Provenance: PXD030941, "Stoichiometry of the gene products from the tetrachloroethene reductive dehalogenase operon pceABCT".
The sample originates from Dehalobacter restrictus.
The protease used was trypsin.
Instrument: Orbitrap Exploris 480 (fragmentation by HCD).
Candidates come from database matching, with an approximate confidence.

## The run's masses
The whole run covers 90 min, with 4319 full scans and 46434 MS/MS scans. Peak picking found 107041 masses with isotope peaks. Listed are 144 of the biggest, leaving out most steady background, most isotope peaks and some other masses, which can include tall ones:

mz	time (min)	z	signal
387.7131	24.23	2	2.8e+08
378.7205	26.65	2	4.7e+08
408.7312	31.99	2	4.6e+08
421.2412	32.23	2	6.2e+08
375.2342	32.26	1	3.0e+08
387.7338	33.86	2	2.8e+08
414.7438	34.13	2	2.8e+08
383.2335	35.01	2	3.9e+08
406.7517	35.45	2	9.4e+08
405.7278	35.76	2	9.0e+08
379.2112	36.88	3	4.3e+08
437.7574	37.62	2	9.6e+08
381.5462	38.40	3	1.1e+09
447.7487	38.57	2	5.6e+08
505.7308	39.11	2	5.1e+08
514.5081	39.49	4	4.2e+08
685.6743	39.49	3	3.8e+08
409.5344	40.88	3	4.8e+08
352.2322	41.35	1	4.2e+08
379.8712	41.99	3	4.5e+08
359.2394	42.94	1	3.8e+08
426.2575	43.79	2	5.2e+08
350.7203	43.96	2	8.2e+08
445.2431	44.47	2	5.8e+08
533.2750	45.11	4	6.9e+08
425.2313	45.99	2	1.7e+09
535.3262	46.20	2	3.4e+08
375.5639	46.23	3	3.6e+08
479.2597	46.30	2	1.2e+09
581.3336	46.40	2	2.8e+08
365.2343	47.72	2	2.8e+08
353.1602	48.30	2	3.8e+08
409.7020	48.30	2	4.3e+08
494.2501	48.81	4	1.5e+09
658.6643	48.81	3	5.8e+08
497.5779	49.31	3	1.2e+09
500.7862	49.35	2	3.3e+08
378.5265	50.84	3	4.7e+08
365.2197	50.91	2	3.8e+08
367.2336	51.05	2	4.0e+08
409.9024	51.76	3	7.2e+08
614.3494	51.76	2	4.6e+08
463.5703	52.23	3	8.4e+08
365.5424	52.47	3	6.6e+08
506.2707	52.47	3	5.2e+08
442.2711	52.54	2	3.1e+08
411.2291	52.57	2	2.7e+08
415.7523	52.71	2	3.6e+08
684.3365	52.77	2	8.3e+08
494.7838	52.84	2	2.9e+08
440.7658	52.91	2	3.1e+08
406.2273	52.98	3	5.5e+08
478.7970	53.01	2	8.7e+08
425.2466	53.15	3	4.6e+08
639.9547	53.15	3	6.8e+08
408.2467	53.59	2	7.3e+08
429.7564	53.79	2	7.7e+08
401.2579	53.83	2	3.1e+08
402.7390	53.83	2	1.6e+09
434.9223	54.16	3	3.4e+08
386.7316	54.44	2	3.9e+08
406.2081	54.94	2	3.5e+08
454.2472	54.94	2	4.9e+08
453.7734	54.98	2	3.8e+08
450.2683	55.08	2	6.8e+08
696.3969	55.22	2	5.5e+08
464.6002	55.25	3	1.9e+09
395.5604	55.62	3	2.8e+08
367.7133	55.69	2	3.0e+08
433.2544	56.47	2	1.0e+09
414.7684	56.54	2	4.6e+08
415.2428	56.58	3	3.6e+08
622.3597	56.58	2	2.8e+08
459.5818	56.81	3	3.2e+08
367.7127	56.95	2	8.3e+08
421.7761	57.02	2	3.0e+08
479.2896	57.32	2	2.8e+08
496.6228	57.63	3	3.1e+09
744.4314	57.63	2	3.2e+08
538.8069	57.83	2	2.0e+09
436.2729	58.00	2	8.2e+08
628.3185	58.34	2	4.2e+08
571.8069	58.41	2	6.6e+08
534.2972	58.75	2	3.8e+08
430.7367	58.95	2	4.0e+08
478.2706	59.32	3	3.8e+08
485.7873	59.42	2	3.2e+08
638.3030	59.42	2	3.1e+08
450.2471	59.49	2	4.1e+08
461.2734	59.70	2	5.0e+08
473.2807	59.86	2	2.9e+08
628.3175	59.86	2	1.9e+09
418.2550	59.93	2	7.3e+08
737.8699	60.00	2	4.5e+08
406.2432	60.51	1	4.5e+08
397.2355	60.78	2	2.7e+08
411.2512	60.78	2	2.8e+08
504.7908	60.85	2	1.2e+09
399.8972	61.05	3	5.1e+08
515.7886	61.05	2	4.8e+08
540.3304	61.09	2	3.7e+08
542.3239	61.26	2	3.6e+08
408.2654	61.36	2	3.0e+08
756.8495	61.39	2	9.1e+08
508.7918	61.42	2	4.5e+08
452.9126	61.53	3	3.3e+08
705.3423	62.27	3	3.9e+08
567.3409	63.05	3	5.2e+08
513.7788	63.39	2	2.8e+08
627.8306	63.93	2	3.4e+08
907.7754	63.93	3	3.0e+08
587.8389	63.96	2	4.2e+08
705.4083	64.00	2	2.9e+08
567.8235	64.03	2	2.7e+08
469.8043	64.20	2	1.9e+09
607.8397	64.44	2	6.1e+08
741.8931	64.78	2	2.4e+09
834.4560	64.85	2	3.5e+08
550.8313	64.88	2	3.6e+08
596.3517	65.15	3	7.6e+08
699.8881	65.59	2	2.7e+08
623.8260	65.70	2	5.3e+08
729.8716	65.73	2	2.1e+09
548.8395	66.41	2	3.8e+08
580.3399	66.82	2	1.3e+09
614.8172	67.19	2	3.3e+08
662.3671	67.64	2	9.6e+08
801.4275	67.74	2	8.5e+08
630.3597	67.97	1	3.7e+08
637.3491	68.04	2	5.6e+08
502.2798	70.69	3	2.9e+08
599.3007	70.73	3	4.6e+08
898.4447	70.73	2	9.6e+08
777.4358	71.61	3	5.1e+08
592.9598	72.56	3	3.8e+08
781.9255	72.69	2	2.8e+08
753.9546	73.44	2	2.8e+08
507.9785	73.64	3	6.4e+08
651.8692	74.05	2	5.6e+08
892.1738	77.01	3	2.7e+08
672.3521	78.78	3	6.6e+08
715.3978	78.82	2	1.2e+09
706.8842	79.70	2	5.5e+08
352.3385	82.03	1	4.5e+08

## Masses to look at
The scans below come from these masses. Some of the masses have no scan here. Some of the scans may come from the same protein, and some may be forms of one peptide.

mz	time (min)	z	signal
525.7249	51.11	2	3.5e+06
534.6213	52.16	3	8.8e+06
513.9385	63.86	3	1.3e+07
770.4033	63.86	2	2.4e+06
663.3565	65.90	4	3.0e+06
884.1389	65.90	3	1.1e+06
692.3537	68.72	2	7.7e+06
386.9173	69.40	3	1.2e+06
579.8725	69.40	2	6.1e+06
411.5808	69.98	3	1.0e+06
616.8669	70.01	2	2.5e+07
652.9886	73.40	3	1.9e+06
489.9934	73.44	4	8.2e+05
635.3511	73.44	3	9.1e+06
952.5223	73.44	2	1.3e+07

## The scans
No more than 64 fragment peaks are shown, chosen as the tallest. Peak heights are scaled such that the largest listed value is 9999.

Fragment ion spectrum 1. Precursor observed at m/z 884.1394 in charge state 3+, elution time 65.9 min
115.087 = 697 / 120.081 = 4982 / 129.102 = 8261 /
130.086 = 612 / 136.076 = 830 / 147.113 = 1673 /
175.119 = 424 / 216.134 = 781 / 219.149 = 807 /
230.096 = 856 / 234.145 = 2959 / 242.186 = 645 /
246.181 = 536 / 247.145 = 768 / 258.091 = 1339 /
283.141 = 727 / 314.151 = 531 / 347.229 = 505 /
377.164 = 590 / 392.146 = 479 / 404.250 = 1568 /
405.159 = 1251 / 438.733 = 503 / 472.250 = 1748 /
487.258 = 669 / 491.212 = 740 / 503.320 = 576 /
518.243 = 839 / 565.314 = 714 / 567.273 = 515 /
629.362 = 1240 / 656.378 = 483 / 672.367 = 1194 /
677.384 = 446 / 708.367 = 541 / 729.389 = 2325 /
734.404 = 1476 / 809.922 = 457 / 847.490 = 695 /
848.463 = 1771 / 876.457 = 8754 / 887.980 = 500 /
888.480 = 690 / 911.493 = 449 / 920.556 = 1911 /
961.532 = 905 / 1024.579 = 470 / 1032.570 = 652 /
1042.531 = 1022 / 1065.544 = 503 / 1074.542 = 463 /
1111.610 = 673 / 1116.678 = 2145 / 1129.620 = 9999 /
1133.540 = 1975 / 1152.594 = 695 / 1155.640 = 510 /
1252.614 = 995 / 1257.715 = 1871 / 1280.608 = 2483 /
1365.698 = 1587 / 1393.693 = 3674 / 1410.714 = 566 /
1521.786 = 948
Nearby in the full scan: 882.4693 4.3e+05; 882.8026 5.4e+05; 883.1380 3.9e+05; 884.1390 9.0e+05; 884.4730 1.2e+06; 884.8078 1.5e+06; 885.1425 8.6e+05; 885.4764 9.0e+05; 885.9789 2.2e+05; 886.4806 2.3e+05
ID: RISDSIGFPC[Carbamidomethyl]FIKPANLGSSVGISK (0.99)
Protein: D-alanine--D-alanine ligase (ddl, A0A857DIT1)
Annotated peaks:
147.11 → y(1) +K
234.15 → y(2) +S
347.23 → y(3) +I
404.25 → y(4) +G
503.32 → y(5) +V
677.38 → y(7) +SS
734.40 → y(8) +G
847.49 → y(9) +L
961.53 → y(10) +N
1032.57 → y(11) +A
1129.62 → y(12) +P
565.31 → y(12)++
1257.72 → y(13) +K
629.36 → y(13)++
887.98 → y(17)++
472.25 → b(4)
672.37 → b(6) +SI
729.39 → b(7) +G
876.46 → b(8) +F
438.73 → b(8)++
487.26 → b(9)++ +P
1133.54 → b(10) +C[Carbamidomethyl]
567.27 → b(10)++
1280.61 → b(11) +F
1393.69 → b(12) +I
1521.79 → b(13) +K
809.92 → b(14)++ +P
1074.54 → b(20)++
1152.59 → b(22)++ +VG
129.10 → y(1)-H2O
130.09 → y(1)-NH3
216.13 → y(2)-H2O
1111.61 → y(12)-H2O
1065.54 → b(20)-H2O++
848.46 → a(8)
1252.61 → a(11)
1365.70 → a(12)
230.10 → int PC[Carbamidomethyl]-CO
242.19 → int IK
258.09 → int PC[Carbamidomethyl]
283.14 → int PAN
405.16 → int FPC[Carbamidomethyl]
518.24 → int PC[Carbamidomethyl]FI
120.08 → imm F
888.48 → y(17)++ isotope

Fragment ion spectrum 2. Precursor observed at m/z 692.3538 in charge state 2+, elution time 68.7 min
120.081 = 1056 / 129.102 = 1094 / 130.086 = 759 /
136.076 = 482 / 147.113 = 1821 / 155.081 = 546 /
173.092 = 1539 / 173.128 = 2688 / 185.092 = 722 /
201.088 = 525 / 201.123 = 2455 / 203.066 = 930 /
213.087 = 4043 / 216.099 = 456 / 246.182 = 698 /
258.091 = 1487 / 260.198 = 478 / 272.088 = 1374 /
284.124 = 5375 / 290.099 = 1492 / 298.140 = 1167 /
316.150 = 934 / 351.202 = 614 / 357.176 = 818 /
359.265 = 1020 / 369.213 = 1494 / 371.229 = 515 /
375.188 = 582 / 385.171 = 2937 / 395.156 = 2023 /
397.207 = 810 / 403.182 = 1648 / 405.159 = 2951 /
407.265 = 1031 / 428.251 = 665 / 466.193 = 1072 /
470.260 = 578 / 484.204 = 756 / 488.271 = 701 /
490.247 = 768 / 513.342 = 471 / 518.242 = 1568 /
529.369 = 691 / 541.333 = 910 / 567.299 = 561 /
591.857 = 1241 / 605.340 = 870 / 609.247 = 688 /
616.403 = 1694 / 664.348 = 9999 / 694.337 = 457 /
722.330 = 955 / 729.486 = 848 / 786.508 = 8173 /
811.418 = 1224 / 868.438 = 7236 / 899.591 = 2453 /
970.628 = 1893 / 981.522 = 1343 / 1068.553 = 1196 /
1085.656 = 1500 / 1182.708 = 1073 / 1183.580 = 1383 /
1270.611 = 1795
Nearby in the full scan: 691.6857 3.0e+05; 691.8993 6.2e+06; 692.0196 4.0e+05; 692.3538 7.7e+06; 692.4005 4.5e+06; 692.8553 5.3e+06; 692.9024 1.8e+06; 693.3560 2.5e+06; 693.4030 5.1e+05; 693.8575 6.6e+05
ID: ISDSIGFPC[Carbamidomethyl]FIK (0.99)
Protein: D-alanine--D-alanine ligase (ddl, A0A857DIT1)
Annotated peaks:
147.11 → y(1) +K
260.20 → y(2) +I
407.27 → y(3) +F
567.30 → y(4) +C[Carbamidomethyl]
664.35 → y(5) +P
811.42 → y(6) +F
868.44 → y(7) +G
981.52 → y(8) +I
1068.55 → y(9) +S
1183.58 → y(10) +D
1270.61 → y(11) +S
201.12 → b(2) +IS
316.15 → b(3) +D
403.18 → b(4) +S
129.10 → y(1)-H2O
130.09 → y(1)-NH3
298.14 → b(3)-H2O
385.17 → b(4)-H2O
173.13 → a(2)
375.19 → a(4)
203.07 → int SD
258.09 → int PC[Carbamidomethyl]
272.09 → int SDS-H2O
290.10 → int SDS
405.16 → int FPC[Carbamidomethyl]
518.24 → int PC[Carbamidomethyl]FI
120.08 → imm F

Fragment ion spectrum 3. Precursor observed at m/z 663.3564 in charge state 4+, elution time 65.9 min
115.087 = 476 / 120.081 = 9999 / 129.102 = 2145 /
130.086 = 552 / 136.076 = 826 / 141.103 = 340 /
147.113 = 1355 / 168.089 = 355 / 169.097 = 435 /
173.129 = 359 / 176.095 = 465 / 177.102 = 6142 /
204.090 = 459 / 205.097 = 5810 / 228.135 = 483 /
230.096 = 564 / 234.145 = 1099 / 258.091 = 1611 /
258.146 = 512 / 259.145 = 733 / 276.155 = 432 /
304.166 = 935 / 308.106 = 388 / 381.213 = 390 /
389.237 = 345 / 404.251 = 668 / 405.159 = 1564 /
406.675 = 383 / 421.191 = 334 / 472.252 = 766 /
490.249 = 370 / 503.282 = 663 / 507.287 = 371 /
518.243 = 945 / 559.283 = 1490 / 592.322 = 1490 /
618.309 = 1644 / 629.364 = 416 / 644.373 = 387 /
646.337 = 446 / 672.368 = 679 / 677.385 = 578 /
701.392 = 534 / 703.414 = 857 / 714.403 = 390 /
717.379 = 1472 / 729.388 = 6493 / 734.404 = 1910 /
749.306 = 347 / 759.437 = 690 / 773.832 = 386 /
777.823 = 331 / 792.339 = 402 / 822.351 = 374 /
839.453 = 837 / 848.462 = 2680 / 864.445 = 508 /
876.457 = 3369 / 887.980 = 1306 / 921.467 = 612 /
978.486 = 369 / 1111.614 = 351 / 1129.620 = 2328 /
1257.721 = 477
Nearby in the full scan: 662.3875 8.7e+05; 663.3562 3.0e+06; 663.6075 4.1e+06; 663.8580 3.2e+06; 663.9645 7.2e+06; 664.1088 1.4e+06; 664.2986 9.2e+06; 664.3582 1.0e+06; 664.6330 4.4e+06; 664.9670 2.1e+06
The same neutral mass as scan 1, in a different charge state and at about the same time. Shared peaks include that scan's y(2), y(4), y(7), y(8), y(12), y(13), y(13)++ and y(17)++.
ID: RISDSIGFPC[Carbamidomethyl]FIKPANLGSSVGISK (0.99)
Protein: D-alanine--D-alanine ligase (ddl, A0A857DIT1)
Annotated peaks:
147.11 → y(1) +K
234.15 → y(2) +S
404.25 → y(4) +GI
677.39 → y(7) +SSV
734.40 → y(8) +G
1129.62 → y(12)
1257.72 → y(13) +K
629.36 → y(13)++
759.44 → y(15)++ +FI
839.45 → y(16)++ +C[Carbamidomethyl]
887.98 → y(17)++ +P
592.32 → y(17)+++
472.25 → b(4)
559.28 → b(5) +S
672.37 → b(6) +I
729.39 → b(7) +G
876.46 → b(8) +F
129.10 → y(1)-H2O
130.09 → y(1)-NH3
717.38 → y(8)-NH3
1111.61 → y(12)-H2O
644.37 → a(6)
701.39 → a(7)
848.46 → a(8)
141.10 → int PA-CO
169.10 → int PA
177.10 → int GF-CO
205.10 → int GF
228.14 → int NL
230.10 → int PC[Carbamidomethyl]-CO
258.09 → int PC[Carbamidomethyl]
258.15 → int SIG
308.11 → int C[Carbamidomethyl]F
405.16 → int FPC[Carbamidomethyl]
421.19 → int C[Carbamidomethyl]FI
518.24 → int PC[Carbamidomethyl]FI
646.34 → int PC[Carbamidomethyl]FIK
120.08 → imm F

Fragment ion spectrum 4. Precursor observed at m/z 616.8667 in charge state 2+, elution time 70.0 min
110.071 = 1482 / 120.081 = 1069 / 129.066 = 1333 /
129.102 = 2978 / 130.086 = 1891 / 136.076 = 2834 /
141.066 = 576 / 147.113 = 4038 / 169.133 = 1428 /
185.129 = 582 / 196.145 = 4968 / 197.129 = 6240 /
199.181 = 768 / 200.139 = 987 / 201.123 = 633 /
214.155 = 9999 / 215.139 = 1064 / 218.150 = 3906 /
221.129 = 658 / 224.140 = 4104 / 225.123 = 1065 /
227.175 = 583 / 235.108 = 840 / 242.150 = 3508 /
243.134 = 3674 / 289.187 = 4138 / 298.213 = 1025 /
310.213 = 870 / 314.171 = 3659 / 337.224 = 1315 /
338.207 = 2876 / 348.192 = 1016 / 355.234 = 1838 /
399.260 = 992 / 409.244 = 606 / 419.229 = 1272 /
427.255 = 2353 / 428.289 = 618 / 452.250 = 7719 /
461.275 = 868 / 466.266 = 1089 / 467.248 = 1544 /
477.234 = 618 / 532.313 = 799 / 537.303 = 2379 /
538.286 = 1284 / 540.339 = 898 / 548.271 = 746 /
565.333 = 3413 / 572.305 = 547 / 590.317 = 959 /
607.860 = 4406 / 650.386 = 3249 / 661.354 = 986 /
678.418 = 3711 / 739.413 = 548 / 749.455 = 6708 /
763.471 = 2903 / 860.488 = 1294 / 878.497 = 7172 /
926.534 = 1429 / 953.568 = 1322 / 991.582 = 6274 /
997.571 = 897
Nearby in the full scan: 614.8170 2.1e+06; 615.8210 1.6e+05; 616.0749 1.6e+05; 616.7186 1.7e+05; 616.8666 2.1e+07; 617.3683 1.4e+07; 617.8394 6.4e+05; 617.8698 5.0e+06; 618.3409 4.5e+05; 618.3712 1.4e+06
ID: QLLEALIYAAK (0.99)
Protein: D-alanine--D-alanine ligase (ddl, A0A857DIT1)
Annotated peaks:
147.11 → y(1) +K
218.15 → y(2) +A
289.19 → y(3) +A
452.25 → y(4) +Y
565.33 → y(5) +I
678.42 → y(6) +L
749.46 → y(7) +A
878.50 → y(8) +E
991.58 → y(9) +L
242.15 → b(2) +QL
355.23 → b(3) +L
129.10 → y(1)-H2O
130.09 → y(1)-NH3
200.14 → y(2)-H2O
201.12 → y(2)-NH3
860.49 → y(8)-H2O
224.14 → b(2)-H2O
225.12 → b(2)-NH3
337.22 → b(3)-H2O
338.21 → b(3)-NH3
466.27 → b(4)-H2O
467.25 → b(4)-NH3
537.30 → b(5)-H2O
538.29 → b(5)-NH3
650.39 → b(6)-H2O
763.47 → b(7)-H2O
926.53 → b(8)-H2O
997.57 → b(9)-H2O
214.16 → a(2)
607.86 → precursor-H2O++
185.13 → int AL
199.18 → int LL-CO
215.14 → int LE-CO
227.18 → int LL
235.11 → int YA
243.13 → int LE
298.21 → int ALI
314.17 → int LEA
348.19 → int IYA
419.23 → int IYAA
427.26 → int LLEA
461.28 → int ALIY
136.08 → imm Y

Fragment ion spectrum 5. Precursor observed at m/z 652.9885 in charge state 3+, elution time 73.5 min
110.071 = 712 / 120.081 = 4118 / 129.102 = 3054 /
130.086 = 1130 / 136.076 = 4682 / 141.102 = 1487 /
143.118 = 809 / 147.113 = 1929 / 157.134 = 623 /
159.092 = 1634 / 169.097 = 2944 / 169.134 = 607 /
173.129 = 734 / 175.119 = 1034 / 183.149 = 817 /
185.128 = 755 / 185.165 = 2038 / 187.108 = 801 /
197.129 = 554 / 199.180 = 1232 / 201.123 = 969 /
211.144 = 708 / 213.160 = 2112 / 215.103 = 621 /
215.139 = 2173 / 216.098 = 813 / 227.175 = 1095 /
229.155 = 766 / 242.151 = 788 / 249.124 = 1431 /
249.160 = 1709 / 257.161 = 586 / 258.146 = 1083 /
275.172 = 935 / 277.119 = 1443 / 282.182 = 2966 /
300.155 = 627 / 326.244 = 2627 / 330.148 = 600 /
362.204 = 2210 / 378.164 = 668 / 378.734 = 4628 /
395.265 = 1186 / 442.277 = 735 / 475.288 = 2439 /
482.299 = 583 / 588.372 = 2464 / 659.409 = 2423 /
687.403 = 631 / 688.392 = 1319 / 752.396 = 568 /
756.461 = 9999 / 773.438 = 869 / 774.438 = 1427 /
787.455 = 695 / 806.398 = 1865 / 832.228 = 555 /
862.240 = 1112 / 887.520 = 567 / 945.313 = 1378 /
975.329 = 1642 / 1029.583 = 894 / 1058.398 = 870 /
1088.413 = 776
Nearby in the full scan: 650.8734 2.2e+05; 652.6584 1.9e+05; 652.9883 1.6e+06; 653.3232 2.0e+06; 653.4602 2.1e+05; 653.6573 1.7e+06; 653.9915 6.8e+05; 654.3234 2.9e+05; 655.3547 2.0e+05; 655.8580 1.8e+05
ID: YLDNSSELIIPAILSQK, carrying an iron(III) ion in place of three protons (+52.911 Da) at an undetermined site (0.90)
Protein: D-alanine--D-alanine ligase (ddl, A0A857DIT1)
Annotated peaks:
147.11 → y(1) +K
275.17 → y(2) +Q
362.20 → y(3) +S
475.29 → y(4) +L
588.37 → y(5) +I
659.41 → y(6) +A
756.46 → y(7) +P
378.73 → y(7)++
862.24 → b(7)
975.33 → b(8) +L
1088.41 → b(9) +I
129.10 → y(1)-H2O
130.09 → y(1)-NH3
257.16 → y(2)-H2O
258.15 → y(2)-NH3
249.16 → a(2)
282.18 → int IPA
395.27 → int IIPA
482.30 → int PAILS
136.08 → imm Y

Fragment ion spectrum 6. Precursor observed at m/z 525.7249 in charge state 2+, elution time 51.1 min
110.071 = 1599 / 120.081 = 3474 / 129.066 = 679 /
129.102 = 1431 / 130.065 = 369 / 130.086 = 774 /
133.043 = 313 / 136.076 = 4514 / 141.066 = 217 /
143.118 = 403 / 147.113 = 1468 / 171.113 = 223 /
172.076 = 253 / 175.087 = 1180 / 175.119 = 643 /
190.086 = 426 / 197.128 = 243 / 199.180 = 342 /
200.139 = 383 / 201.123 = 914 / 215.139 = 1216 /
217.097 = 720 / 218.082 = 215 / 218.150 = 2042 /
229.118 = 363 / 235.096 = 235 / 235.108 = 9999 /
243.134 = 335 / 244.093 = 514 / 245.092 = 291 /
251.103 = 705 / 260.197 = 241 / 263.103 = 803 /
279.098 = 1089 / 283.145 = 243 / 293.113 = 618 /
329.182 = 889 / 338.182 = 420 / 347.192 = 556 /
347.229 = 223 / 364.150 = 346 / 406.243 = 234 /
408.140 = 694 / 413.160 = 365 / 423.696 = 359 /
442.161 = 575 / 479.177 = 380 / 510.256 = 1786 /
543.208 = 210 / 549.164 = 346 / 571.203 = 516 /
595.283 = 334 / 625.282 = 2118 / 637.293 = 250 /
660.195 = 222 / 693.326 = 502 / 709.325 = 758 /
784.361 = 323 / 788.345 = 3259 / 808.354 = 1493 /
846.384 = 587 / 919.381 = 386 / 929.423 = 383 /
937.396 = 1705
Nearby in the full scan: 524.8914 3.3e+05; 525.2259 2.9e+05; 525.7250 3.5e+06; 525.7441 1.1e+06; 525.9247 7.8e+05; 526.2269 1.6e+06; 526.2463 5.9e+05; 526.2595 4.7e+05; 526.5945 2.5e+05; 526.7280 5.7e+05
ID: DFYDYEAK (0.98)
Protein: D-alanine--D-alanine ligase (ddl, A0A857DIT1)
Annotated peaks:
147.11 → y(1) +K
218.15 → y(2) +A
347.19 → y(3) +E
510.26 → y(4) +Y
625.28 → y(5) +D
788.35 → y(6) +Y
263.10 → b(2) +DF
129.10 → y(1)-H2O
130.09 → y(1)-NH3
200.14 → y(2)-H2O
201.12 → y(2)-NH3
329.18 → y(3)-H2O
245.09 → b(2)-H2O
235.11 → a(2)
251.10 → int YD-CO
279.10 → int YD
293.11 → int YE
364.15 → int YEA
408.14 → int DYE
442.16 → int YDY
479.18 → int DYEA
571.20 → int YDYE
120.08 → imm F
136.08 → imm Y

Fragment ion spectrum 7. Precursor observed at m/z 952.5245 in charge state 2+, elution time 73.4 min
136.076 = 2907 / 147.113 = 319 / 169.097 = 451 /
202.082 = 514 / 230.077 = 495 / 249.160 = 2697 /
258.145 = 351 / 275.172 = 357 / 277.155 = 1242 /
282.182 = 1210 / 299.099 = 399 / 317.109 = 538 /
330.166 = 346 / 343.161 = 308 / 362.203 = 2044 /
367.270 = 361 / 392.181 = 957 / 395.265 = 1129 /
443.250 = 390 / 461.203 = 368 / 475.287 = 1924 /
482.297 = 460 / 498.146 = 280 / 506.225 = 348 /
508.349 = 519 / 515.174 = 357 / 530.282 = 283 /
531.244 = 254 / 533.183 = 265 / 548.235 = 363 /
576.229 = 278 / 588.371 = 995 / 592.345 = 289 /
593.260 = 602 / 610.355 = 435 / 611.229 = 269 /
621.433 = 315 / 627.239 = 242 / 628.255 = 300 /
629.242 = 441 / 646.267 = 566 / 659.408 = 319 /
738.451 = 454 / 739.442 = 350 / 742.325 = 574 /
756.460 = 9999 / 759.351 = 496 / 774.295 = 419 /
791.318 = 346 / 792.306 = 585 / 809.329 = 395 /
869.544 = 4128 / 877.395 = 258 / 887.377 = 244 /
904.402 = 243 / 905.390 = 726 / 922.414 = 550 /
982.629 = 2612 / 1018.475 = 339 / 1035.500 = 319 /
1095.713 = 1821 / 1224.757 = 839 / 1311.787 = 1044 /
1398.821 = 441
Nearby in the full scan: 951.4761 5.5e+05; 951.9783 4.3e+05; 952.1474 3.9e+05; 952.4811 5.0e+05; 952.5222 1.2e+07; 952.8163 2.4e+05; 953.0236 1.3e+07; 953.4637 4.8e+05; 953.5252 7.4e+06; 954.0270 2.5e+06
Relative to scan 5, this peptide measures about 52.91 Da lighter. Shared peaks include scan 5's y(1), y(2), y(3), y(4), y(5), y(6) and y(7). Shifted by that mass: that scan's b(7) to 809.33, b(8) to 922.41, b(9) to 1035.50.
ID: YLDNSSELIIPAILSQK (0.99)
Protein: D-alanine--D-alanine ligase (ddl, A0A857DIT1)
Annotated peaks:
147.11 → y(1) +K
275.17 → y(2) +Q
362.20 → y(3) +S
475.29 → y(4) +L
588.37 → y(5) +I
659.41 → y(6) +A
756.46 → y(7) +P
869.54 → y(8) +I
982.63 → y(9) +I
1095.71 → y(10) +L
1224.76 → y(11) +E
1311.79 → y(12) +S
1398.82 → y(13) +S
277.16 → b(2) +YL
392.18 → b(3) +D
506.23 → b(4) +N
593.26 → b(5) +S
809.33 → b(7) +SE
922.41 → b(8) +L
1035.50 → b(9) +I
258.15 → y(2)-NH3
738.45 → y(7)-H2O
576.23 → b(5)-NH3
791.32 → b(7)-H2O
792.31 → b(7)-NH3
904.40 → b(8)-H2O
905.39 → b(8)-NH3
1018.48 → b(9)-NH3
249.16 → a(2)
169.10 → int PA
202.08 → int NS
230.08 → int DN
282.18 → int IPA
299.10 → int DNS-H2O
317.11 → int DNS
330.17 → int SEL
343.16 → int LDN
395.27 → int IIPA
443.25 → int SELI
482.30 → int PAILS
610.36 → int PAILSQ
136.08 → imm Y

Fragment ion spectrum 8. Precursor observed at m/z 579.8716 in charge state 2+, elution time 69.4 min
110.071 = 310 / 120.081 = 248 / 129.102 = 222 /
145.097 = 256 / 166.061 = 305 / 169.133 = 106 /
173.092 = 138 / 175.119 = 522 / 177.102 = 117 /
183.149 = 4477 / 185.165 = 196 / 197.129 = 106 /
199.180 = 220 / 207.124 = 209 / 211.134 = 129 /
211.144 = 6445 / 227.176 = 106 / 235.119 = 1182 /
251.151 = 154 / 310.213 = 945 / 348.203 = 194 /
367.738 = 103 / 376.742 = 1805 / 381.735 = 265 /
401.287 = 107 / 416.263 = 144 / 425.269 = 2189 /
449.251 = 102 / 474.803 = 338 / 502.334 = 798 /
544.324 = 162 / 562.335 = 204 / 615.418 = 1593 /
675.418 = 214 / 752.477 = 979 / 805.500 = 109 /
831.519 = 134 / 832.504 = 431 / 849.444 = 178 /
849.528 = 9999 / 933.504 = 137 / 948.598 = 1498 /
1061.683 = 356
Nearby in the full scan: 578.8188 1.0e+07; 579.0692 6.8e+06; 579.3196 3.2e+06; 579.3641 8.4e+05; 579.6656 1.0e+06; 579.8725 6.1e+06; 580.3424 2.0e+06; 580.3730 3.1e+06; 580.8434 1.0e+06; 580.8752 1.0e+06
ID: PIVPHLTLLR (0.99)
Protein: D-alanine--D-alanine ligase (ddl, A0A857DIT1)
Annotated peaks:
175.12 → y(1) +R
401.29 → y(3) +LL
502.33 → y(4) +T
615.42 → y(5) +L
752.48 → y(6) +H
376.74 → y(6)++
849.53 → y(7) +P
425.27 → y(7)++
948.60 → y(8) +V
474.80 → y(8)++
1061.68 → y(9) +I
211.14 → b(2) +PI
310.21 → b(3) +V
544.32 → b(5) +PH
367.74 → y(6)-H2O++
831.52 → y(7)-H2O
832.50 → y(7)-NH3
416.26 → y(7)-H2O++
183.15 → a(2)
169.13 → int VP-CO
197.13 → int VP
199.18 → int LL-CO
207.12 → int PH-CO
227.18 → int LL
235.12 → int PH
251.15 → int HL
348.20 → int PHL
449.25 → int PHLT
562.34 → int PHLTL
675.42 → int PHLTLL
110.07 → imm H

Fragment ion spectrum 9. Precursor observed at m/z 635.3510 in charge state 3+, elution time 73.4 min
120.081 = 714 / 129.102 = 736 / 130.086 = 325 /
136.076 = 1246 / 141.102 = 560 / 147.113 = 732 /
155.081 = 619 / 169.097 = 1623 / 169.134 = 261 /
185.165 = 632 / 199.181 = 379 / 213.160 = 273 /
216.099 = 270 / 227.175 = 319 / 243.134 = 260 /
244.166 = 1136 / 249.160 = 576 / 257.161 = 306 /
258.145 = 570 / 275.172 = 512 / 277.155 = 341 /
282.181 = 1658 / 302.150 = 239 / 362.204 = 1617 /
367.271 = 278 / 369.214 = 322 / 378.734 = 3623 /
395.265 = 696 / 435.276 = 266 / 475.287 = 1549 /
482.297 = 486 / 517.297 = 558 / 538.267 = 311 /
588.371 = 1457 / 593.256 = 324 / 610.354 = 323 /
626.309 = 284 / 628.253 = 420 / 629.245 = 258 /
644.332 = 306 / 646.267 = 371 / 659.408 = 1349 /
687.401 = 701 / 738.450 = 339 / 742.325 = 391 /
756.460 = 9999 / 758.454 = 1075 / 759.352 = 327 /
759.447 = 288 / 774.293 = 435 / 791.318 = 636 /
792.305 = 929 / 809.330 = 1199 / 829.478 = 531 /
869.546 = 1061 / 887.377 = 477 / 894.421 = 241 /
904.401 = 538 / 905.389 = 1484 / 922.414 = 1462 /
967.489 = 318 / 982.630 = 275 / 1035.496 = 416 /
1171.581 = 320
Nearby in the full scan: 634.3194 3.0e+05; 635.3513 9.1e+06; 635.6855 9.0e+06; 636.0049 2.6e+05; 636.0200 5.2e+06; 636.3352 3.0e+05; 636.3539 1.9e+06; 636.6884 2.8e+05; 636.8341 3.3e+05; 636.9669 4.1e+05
Same neutral mass as scan 7, at another charge and at about the same time. Recurring here: scan 7's y(2), y(3), y(4), y(5), y(6), y(7), y(8) and y(9).
ID: YLDNSSELIIPAILSQK (0.99)
Protein: D-alanine--D-alanine ligase (ddl, A0A857DIT1)
Annotated peaks:
147.11 → y(1) +K
275.17 → y(2) +Q
362.20 → y(3) +S
475.29 → y(4) +L
588.37 → y(5) +I
659.41 → y(6) +A
756.46 → y(7) +P
378.73 → y(7)++
869.55 → y(8) +I
435.28 → y(8)++
982.63 → y(9) +I
277.16 → b(2) +YL
593.26 → b(5) +DNS
809.33 → b(7) +SE
922.41 → b(8) +L
1035.50 → b(9) +I
129.10 → y(1)-H2O
130.09 → y(1)-NH3
257.16 → y(2)-H2O
258.15 → y(2)-NH3
738.45 → y(7)-H2O
791.32 → b(7)-H2O
792.31 → b(7)-NH3
904.40 → b(8)-H2O
905.39 → b(8)-NH3
249.16 → a(2)
894.42 → a(8)
141.10 → int PA-CO
169.10 → int PA
199.18 → int LI-CO
216.10 → int SQ
227.18 → int LI
243.13 → int EL
282.18 → int IPA
395.27 → int IIPA
482.30 → int PAILS
610.35 → int PAILSQ
136.08 → imm Y

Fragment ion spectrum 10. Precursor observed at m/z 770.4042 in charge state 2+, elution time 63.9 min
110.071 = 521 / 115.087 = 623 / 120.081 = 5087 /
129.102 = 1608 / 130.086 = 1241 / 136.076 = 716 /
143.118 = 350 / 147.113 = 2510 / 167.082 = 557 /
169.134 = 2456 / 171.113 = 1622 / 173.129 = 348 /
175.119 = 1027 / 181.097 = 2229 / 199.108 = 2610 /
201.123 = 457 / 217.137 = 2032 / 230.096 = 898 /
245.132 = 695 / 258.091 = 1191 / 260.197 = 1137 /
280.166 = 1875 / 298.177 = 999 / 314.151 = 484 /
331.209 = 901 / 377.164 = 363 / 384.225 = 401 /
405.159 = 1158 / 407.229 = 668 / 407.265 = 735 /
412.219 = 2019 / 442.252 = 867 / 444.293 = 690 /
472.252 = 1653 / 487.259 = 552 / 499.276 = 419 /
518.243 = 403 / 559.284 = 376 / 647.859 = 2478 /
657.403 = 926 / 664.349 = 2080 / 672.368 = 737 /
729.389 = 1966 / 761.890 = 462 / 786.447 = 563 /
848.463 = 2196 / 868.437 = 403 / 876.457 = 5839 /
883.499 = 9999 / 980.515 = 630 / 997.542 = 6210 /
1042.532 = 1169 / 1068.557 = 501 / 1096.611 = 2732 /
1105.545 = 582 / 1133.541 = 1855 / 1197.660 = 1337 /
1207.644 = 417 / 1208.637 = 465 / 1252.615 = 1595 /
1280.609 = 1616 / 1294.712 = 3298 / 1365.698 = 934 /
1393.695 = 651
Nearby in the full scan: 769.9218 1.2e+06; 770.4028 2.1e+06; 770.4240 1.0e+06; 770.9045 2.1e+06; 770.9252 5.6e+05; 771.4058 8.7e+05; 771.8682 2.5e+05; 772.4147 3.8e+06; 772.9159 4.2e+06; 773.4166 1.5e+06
Compared with scan 2, the neutral mass is about 156.10 Da heavier. The peaks in common include scan 2's y(1), y(2), y(3), y(5), y(7) and y(9). Moved by the same mass: scan 2's b(3) to 472.25 (b(4) here), b(4) to 559.28 (b(5) here).
ID: RISDSIGFPC[Carbamidomethyl]FIK (0.99)
Protein: D-alanine--D-alanine ligase (ddl, A0A857DIT1)
Annotated peaks:
147.11 → y(1) +K
260.20 → y(2) +I
407.27 → y(3) +F
664.35 → y(5) +PC[Carbamidomethyl]
868.44 → y(7) +GF
1068.56 → y(9) +SI
472.25 → b(4)
559.28 → b(5) +S
672.37 → b(6) +I
729.39 → b(7) +G
876.46 → b(8) +F
487.26 → b(9)++ +P
1133.54 → b(10) +C[Carbamidomethyl]
1280.61 → b(11) +F
1393.70 → b(12) +I
129.10 → y(1)-H2O
130.09 → y(1)-NH3
1252.62 → y(11)-H2O
1365.70 → y(12)-H2O
848.46 → a(8)
1105.55 → a(10)
761.89 → precursor-NH3++
405.16 → int FPC[Carbamidomethyl]
518.24 → int PC[Carbamidomethyl]FI
120.08 → imm F

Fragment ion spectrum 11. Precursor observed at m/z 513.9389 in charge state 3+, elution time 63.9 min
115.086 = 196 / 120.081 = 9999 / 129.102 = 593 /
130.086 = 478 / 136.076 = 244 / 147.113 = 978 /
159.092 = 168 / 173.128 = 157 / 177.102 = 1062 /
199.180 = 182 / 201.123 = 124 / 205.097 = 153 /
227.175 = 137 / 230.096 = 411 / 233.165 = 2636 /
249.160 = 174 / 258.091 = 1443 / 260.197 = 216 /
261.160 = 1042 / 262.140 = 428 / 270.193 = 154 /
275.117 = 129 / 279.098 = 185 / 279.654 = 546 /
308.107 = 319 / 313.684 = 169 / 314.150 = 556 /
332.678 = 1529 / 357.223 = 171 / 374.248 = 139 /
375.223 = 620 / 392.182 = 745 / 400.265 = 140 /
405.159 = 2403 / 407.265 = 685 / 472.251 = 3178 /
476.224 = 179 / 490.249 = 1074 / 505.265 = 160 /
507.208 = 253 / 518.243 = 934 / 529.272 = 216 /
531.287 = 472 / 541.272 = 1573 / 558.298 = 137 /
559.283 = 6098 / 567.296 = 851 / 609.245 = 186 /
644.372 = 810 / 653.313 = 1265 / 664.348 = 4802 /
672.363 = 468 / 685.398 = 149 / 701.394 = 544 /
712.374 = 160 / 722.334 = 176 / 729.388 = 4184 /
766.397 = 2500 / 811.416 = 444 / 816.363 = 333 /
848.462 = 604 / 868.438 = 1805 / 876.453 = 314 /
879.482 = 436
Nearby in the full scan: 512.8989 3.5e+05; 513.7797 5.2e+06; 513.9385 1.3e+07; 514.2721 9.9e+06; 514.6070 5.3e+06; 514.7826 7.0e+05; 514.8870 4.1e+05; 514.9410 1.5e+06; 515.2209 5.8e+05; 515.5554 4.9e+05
Same neutral mass as scan 10, in a different charge state and at about the same time. Recurring here: that scan's b(6), b(7), b(8), y(1), y(2), y(3), y(5) and y(7).
ID: RISDSIGFPC[Carbamidomethyl]FIK (0.99)
Protein: D-alanine--D-alanine ligase (ddl, A0A857DIT1)
Annotated peaks:
147.11 → y(1) +K
260.20 → y(2) +I
407.27 → y(3) +F
567.30 → y(4) +C[Carbamidomethyl]
664.35 → y(5) +P
332.68 → y(5)++
811.42 → y(6) +F
868.44 → y(7) +G
270.19 → b(2) +RI
357.22 → b(3) +S
472.25 → b(4) +D
559.28 → b(5) +S
672.36 → b(6) +I
729.39 → b(7) +G
876.45 → b(8) +F
129.10 → y(1)-H2O
130.09 → y(1)-NH3
541.27 → b(5)-H2O
531.29 → a(5)
644.37 → a(6)
701.39 → a(7)
848.46 → a(8)
173.13 → int IS-CO
177.10 → int GF-CO
201.12 → int IS
205.10 → int GF
230.10 → int PC[Carbamidomethyl]-CO
233.17 → int FI-CO
258.09 → int PC[Carbamidomethyl]
261.16 → int FI
308.11 → int C[Carbamidomethyl]F
405.16 → int FPC[Carbamidomethyl]
518.24 → int PC[Carbamidomethyl]FI
120.08 → imm F

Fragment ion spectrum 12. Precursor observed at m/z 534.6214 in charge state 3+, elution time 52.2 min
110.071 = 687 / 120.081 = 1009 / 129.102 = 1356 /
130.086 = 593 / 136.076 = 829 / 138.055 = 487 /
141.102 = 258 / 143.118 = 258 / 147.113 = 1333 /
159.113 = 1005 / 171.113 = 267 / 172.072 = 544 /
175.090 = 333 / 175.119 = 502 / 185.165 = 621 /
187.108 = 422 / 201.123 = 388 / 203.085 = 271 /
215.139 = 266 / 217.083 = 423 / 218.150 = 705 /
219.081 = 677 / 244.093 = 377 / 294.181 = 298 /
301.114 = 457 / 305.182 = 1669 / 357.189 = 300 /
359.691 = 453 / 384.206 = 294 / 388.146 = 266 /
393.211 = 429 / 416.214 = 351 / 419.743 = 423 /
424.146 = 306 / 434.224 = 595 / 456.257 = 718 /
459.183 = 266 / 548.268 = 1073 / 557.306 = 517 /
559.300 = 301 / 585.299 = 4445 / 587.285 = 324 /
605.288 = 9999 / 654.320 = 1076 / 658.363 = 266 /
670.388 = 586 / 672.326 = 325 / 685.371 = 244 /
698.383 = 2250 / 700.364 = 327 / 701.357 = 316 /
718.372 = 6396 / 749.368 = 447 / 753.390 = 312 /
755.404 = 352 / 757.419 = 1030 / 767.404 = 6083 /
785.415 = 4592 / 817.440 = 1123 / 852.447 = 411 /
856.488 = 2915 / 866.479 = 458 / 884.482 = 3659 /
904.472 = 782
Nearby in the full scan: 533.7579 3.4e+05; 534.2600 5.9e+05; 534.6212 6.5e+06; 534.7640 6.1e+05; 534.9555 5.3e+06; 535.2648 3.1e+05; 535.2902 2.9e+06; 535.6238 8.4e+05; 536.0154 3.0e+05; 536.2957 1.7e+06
ID: AREVELSVLGNESAK (0.99)
Protein: D-alanine--D-alanine ligase (ddl, A0A857DIT1)
Annotated peaks:
147.11 → y(1) +K
218.15 → y(2) +A
305.18 → y(3) +S
434.22 → y(4) +E
548.27 → y(5) +N
605.29 → y(6) +G
718.37 → y(7) +L
359.69 → y(7)++
817.44 → y(8) +V
904.47 → y(9) +S
357.19 → b(3) +ARE
456.26 → b(4) +V
585.30 → b(5) +E
698.38 → b(6) +L
785.42 → b(7) +S
393.21 → b(7)++
884.48 → b(8) +V
129.10 → y(1)-H2O
130.09 → y(1)-NH3
201.12 → y(2)-NH3
416.21 → y(4)-H2O
700.36 → y(7)-H2O
767.40 → b(7)-H2O
384.21 → b(7)-H2O++
866.48 → b(8)-H2O
557.31 → a(5)
670.39 → a(6)
757.42 → a(7)
856.49 → a(8)
143.12 → int LG-CO
159.11 → int SV-CO
171.11 → int LG
172.07 → int GN
187.11 → int SV
217.08 → int ES
244.09 → int NE
301.11 → int GNE
388.15 → int GNES

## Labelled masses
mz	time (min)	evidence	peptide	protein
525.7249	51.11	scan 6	DFYDYEAK	ddl
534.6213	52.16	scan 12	AREVELSVLGNESAK	ddl
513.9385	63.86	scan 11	RISDSIGFPC[Carbamidomethyl]FIK	ddl
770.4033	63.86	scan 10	RISDSIGFPC[Carbamidomethyl]FIK	ddl
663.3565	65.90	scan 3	RISDSIGFPC[Carbamidomethyl]FIKPANLGSSVGISK	ddl
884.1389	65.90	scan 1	RISDSIGFPC[Carbamidomethyl]FIKPANLGSSVGISK	ddl
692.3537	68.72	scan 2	ISDSIGFPC[Carbamidomethyl]FIK	ddl
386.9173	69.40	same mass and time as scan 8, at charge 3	PIVPHLTLLR	ddl
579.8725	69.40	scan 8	PIVPHLTLLR	ddl
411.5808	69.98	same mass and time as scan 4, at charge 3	QLLEALIYAAK	ddl
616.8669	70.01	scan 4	QLLEALIYAAK	ddl
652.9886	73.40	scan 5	YLDNSSELIIPAILSQK and an iron(III) ion in place of three protons (+52.911 Da), position not fixed by the fragments	ddl
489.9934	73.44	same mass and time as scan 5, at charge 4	YLDNSSELIIPAILSQK, carrying an iron(III) ion in place of three protons (+52.911 Da) at an undetermined site	ddl
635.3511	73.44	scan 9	YLDNSSELIIPAILSQK	ddl
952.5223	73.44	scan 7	YLDNSSELIIPAILSQK	ddl

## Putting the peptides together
- Scans 1, 2, 3, 4, 5, 6, 7, 8, 9, 10, 11 and 12: 8 peptides of D-alanine--D-alanine ligase (ddl, A0A857DIT1). These scans cover residues 153-162, 175-199, 205-215, 228-242 and 254-278 of its 364 residues.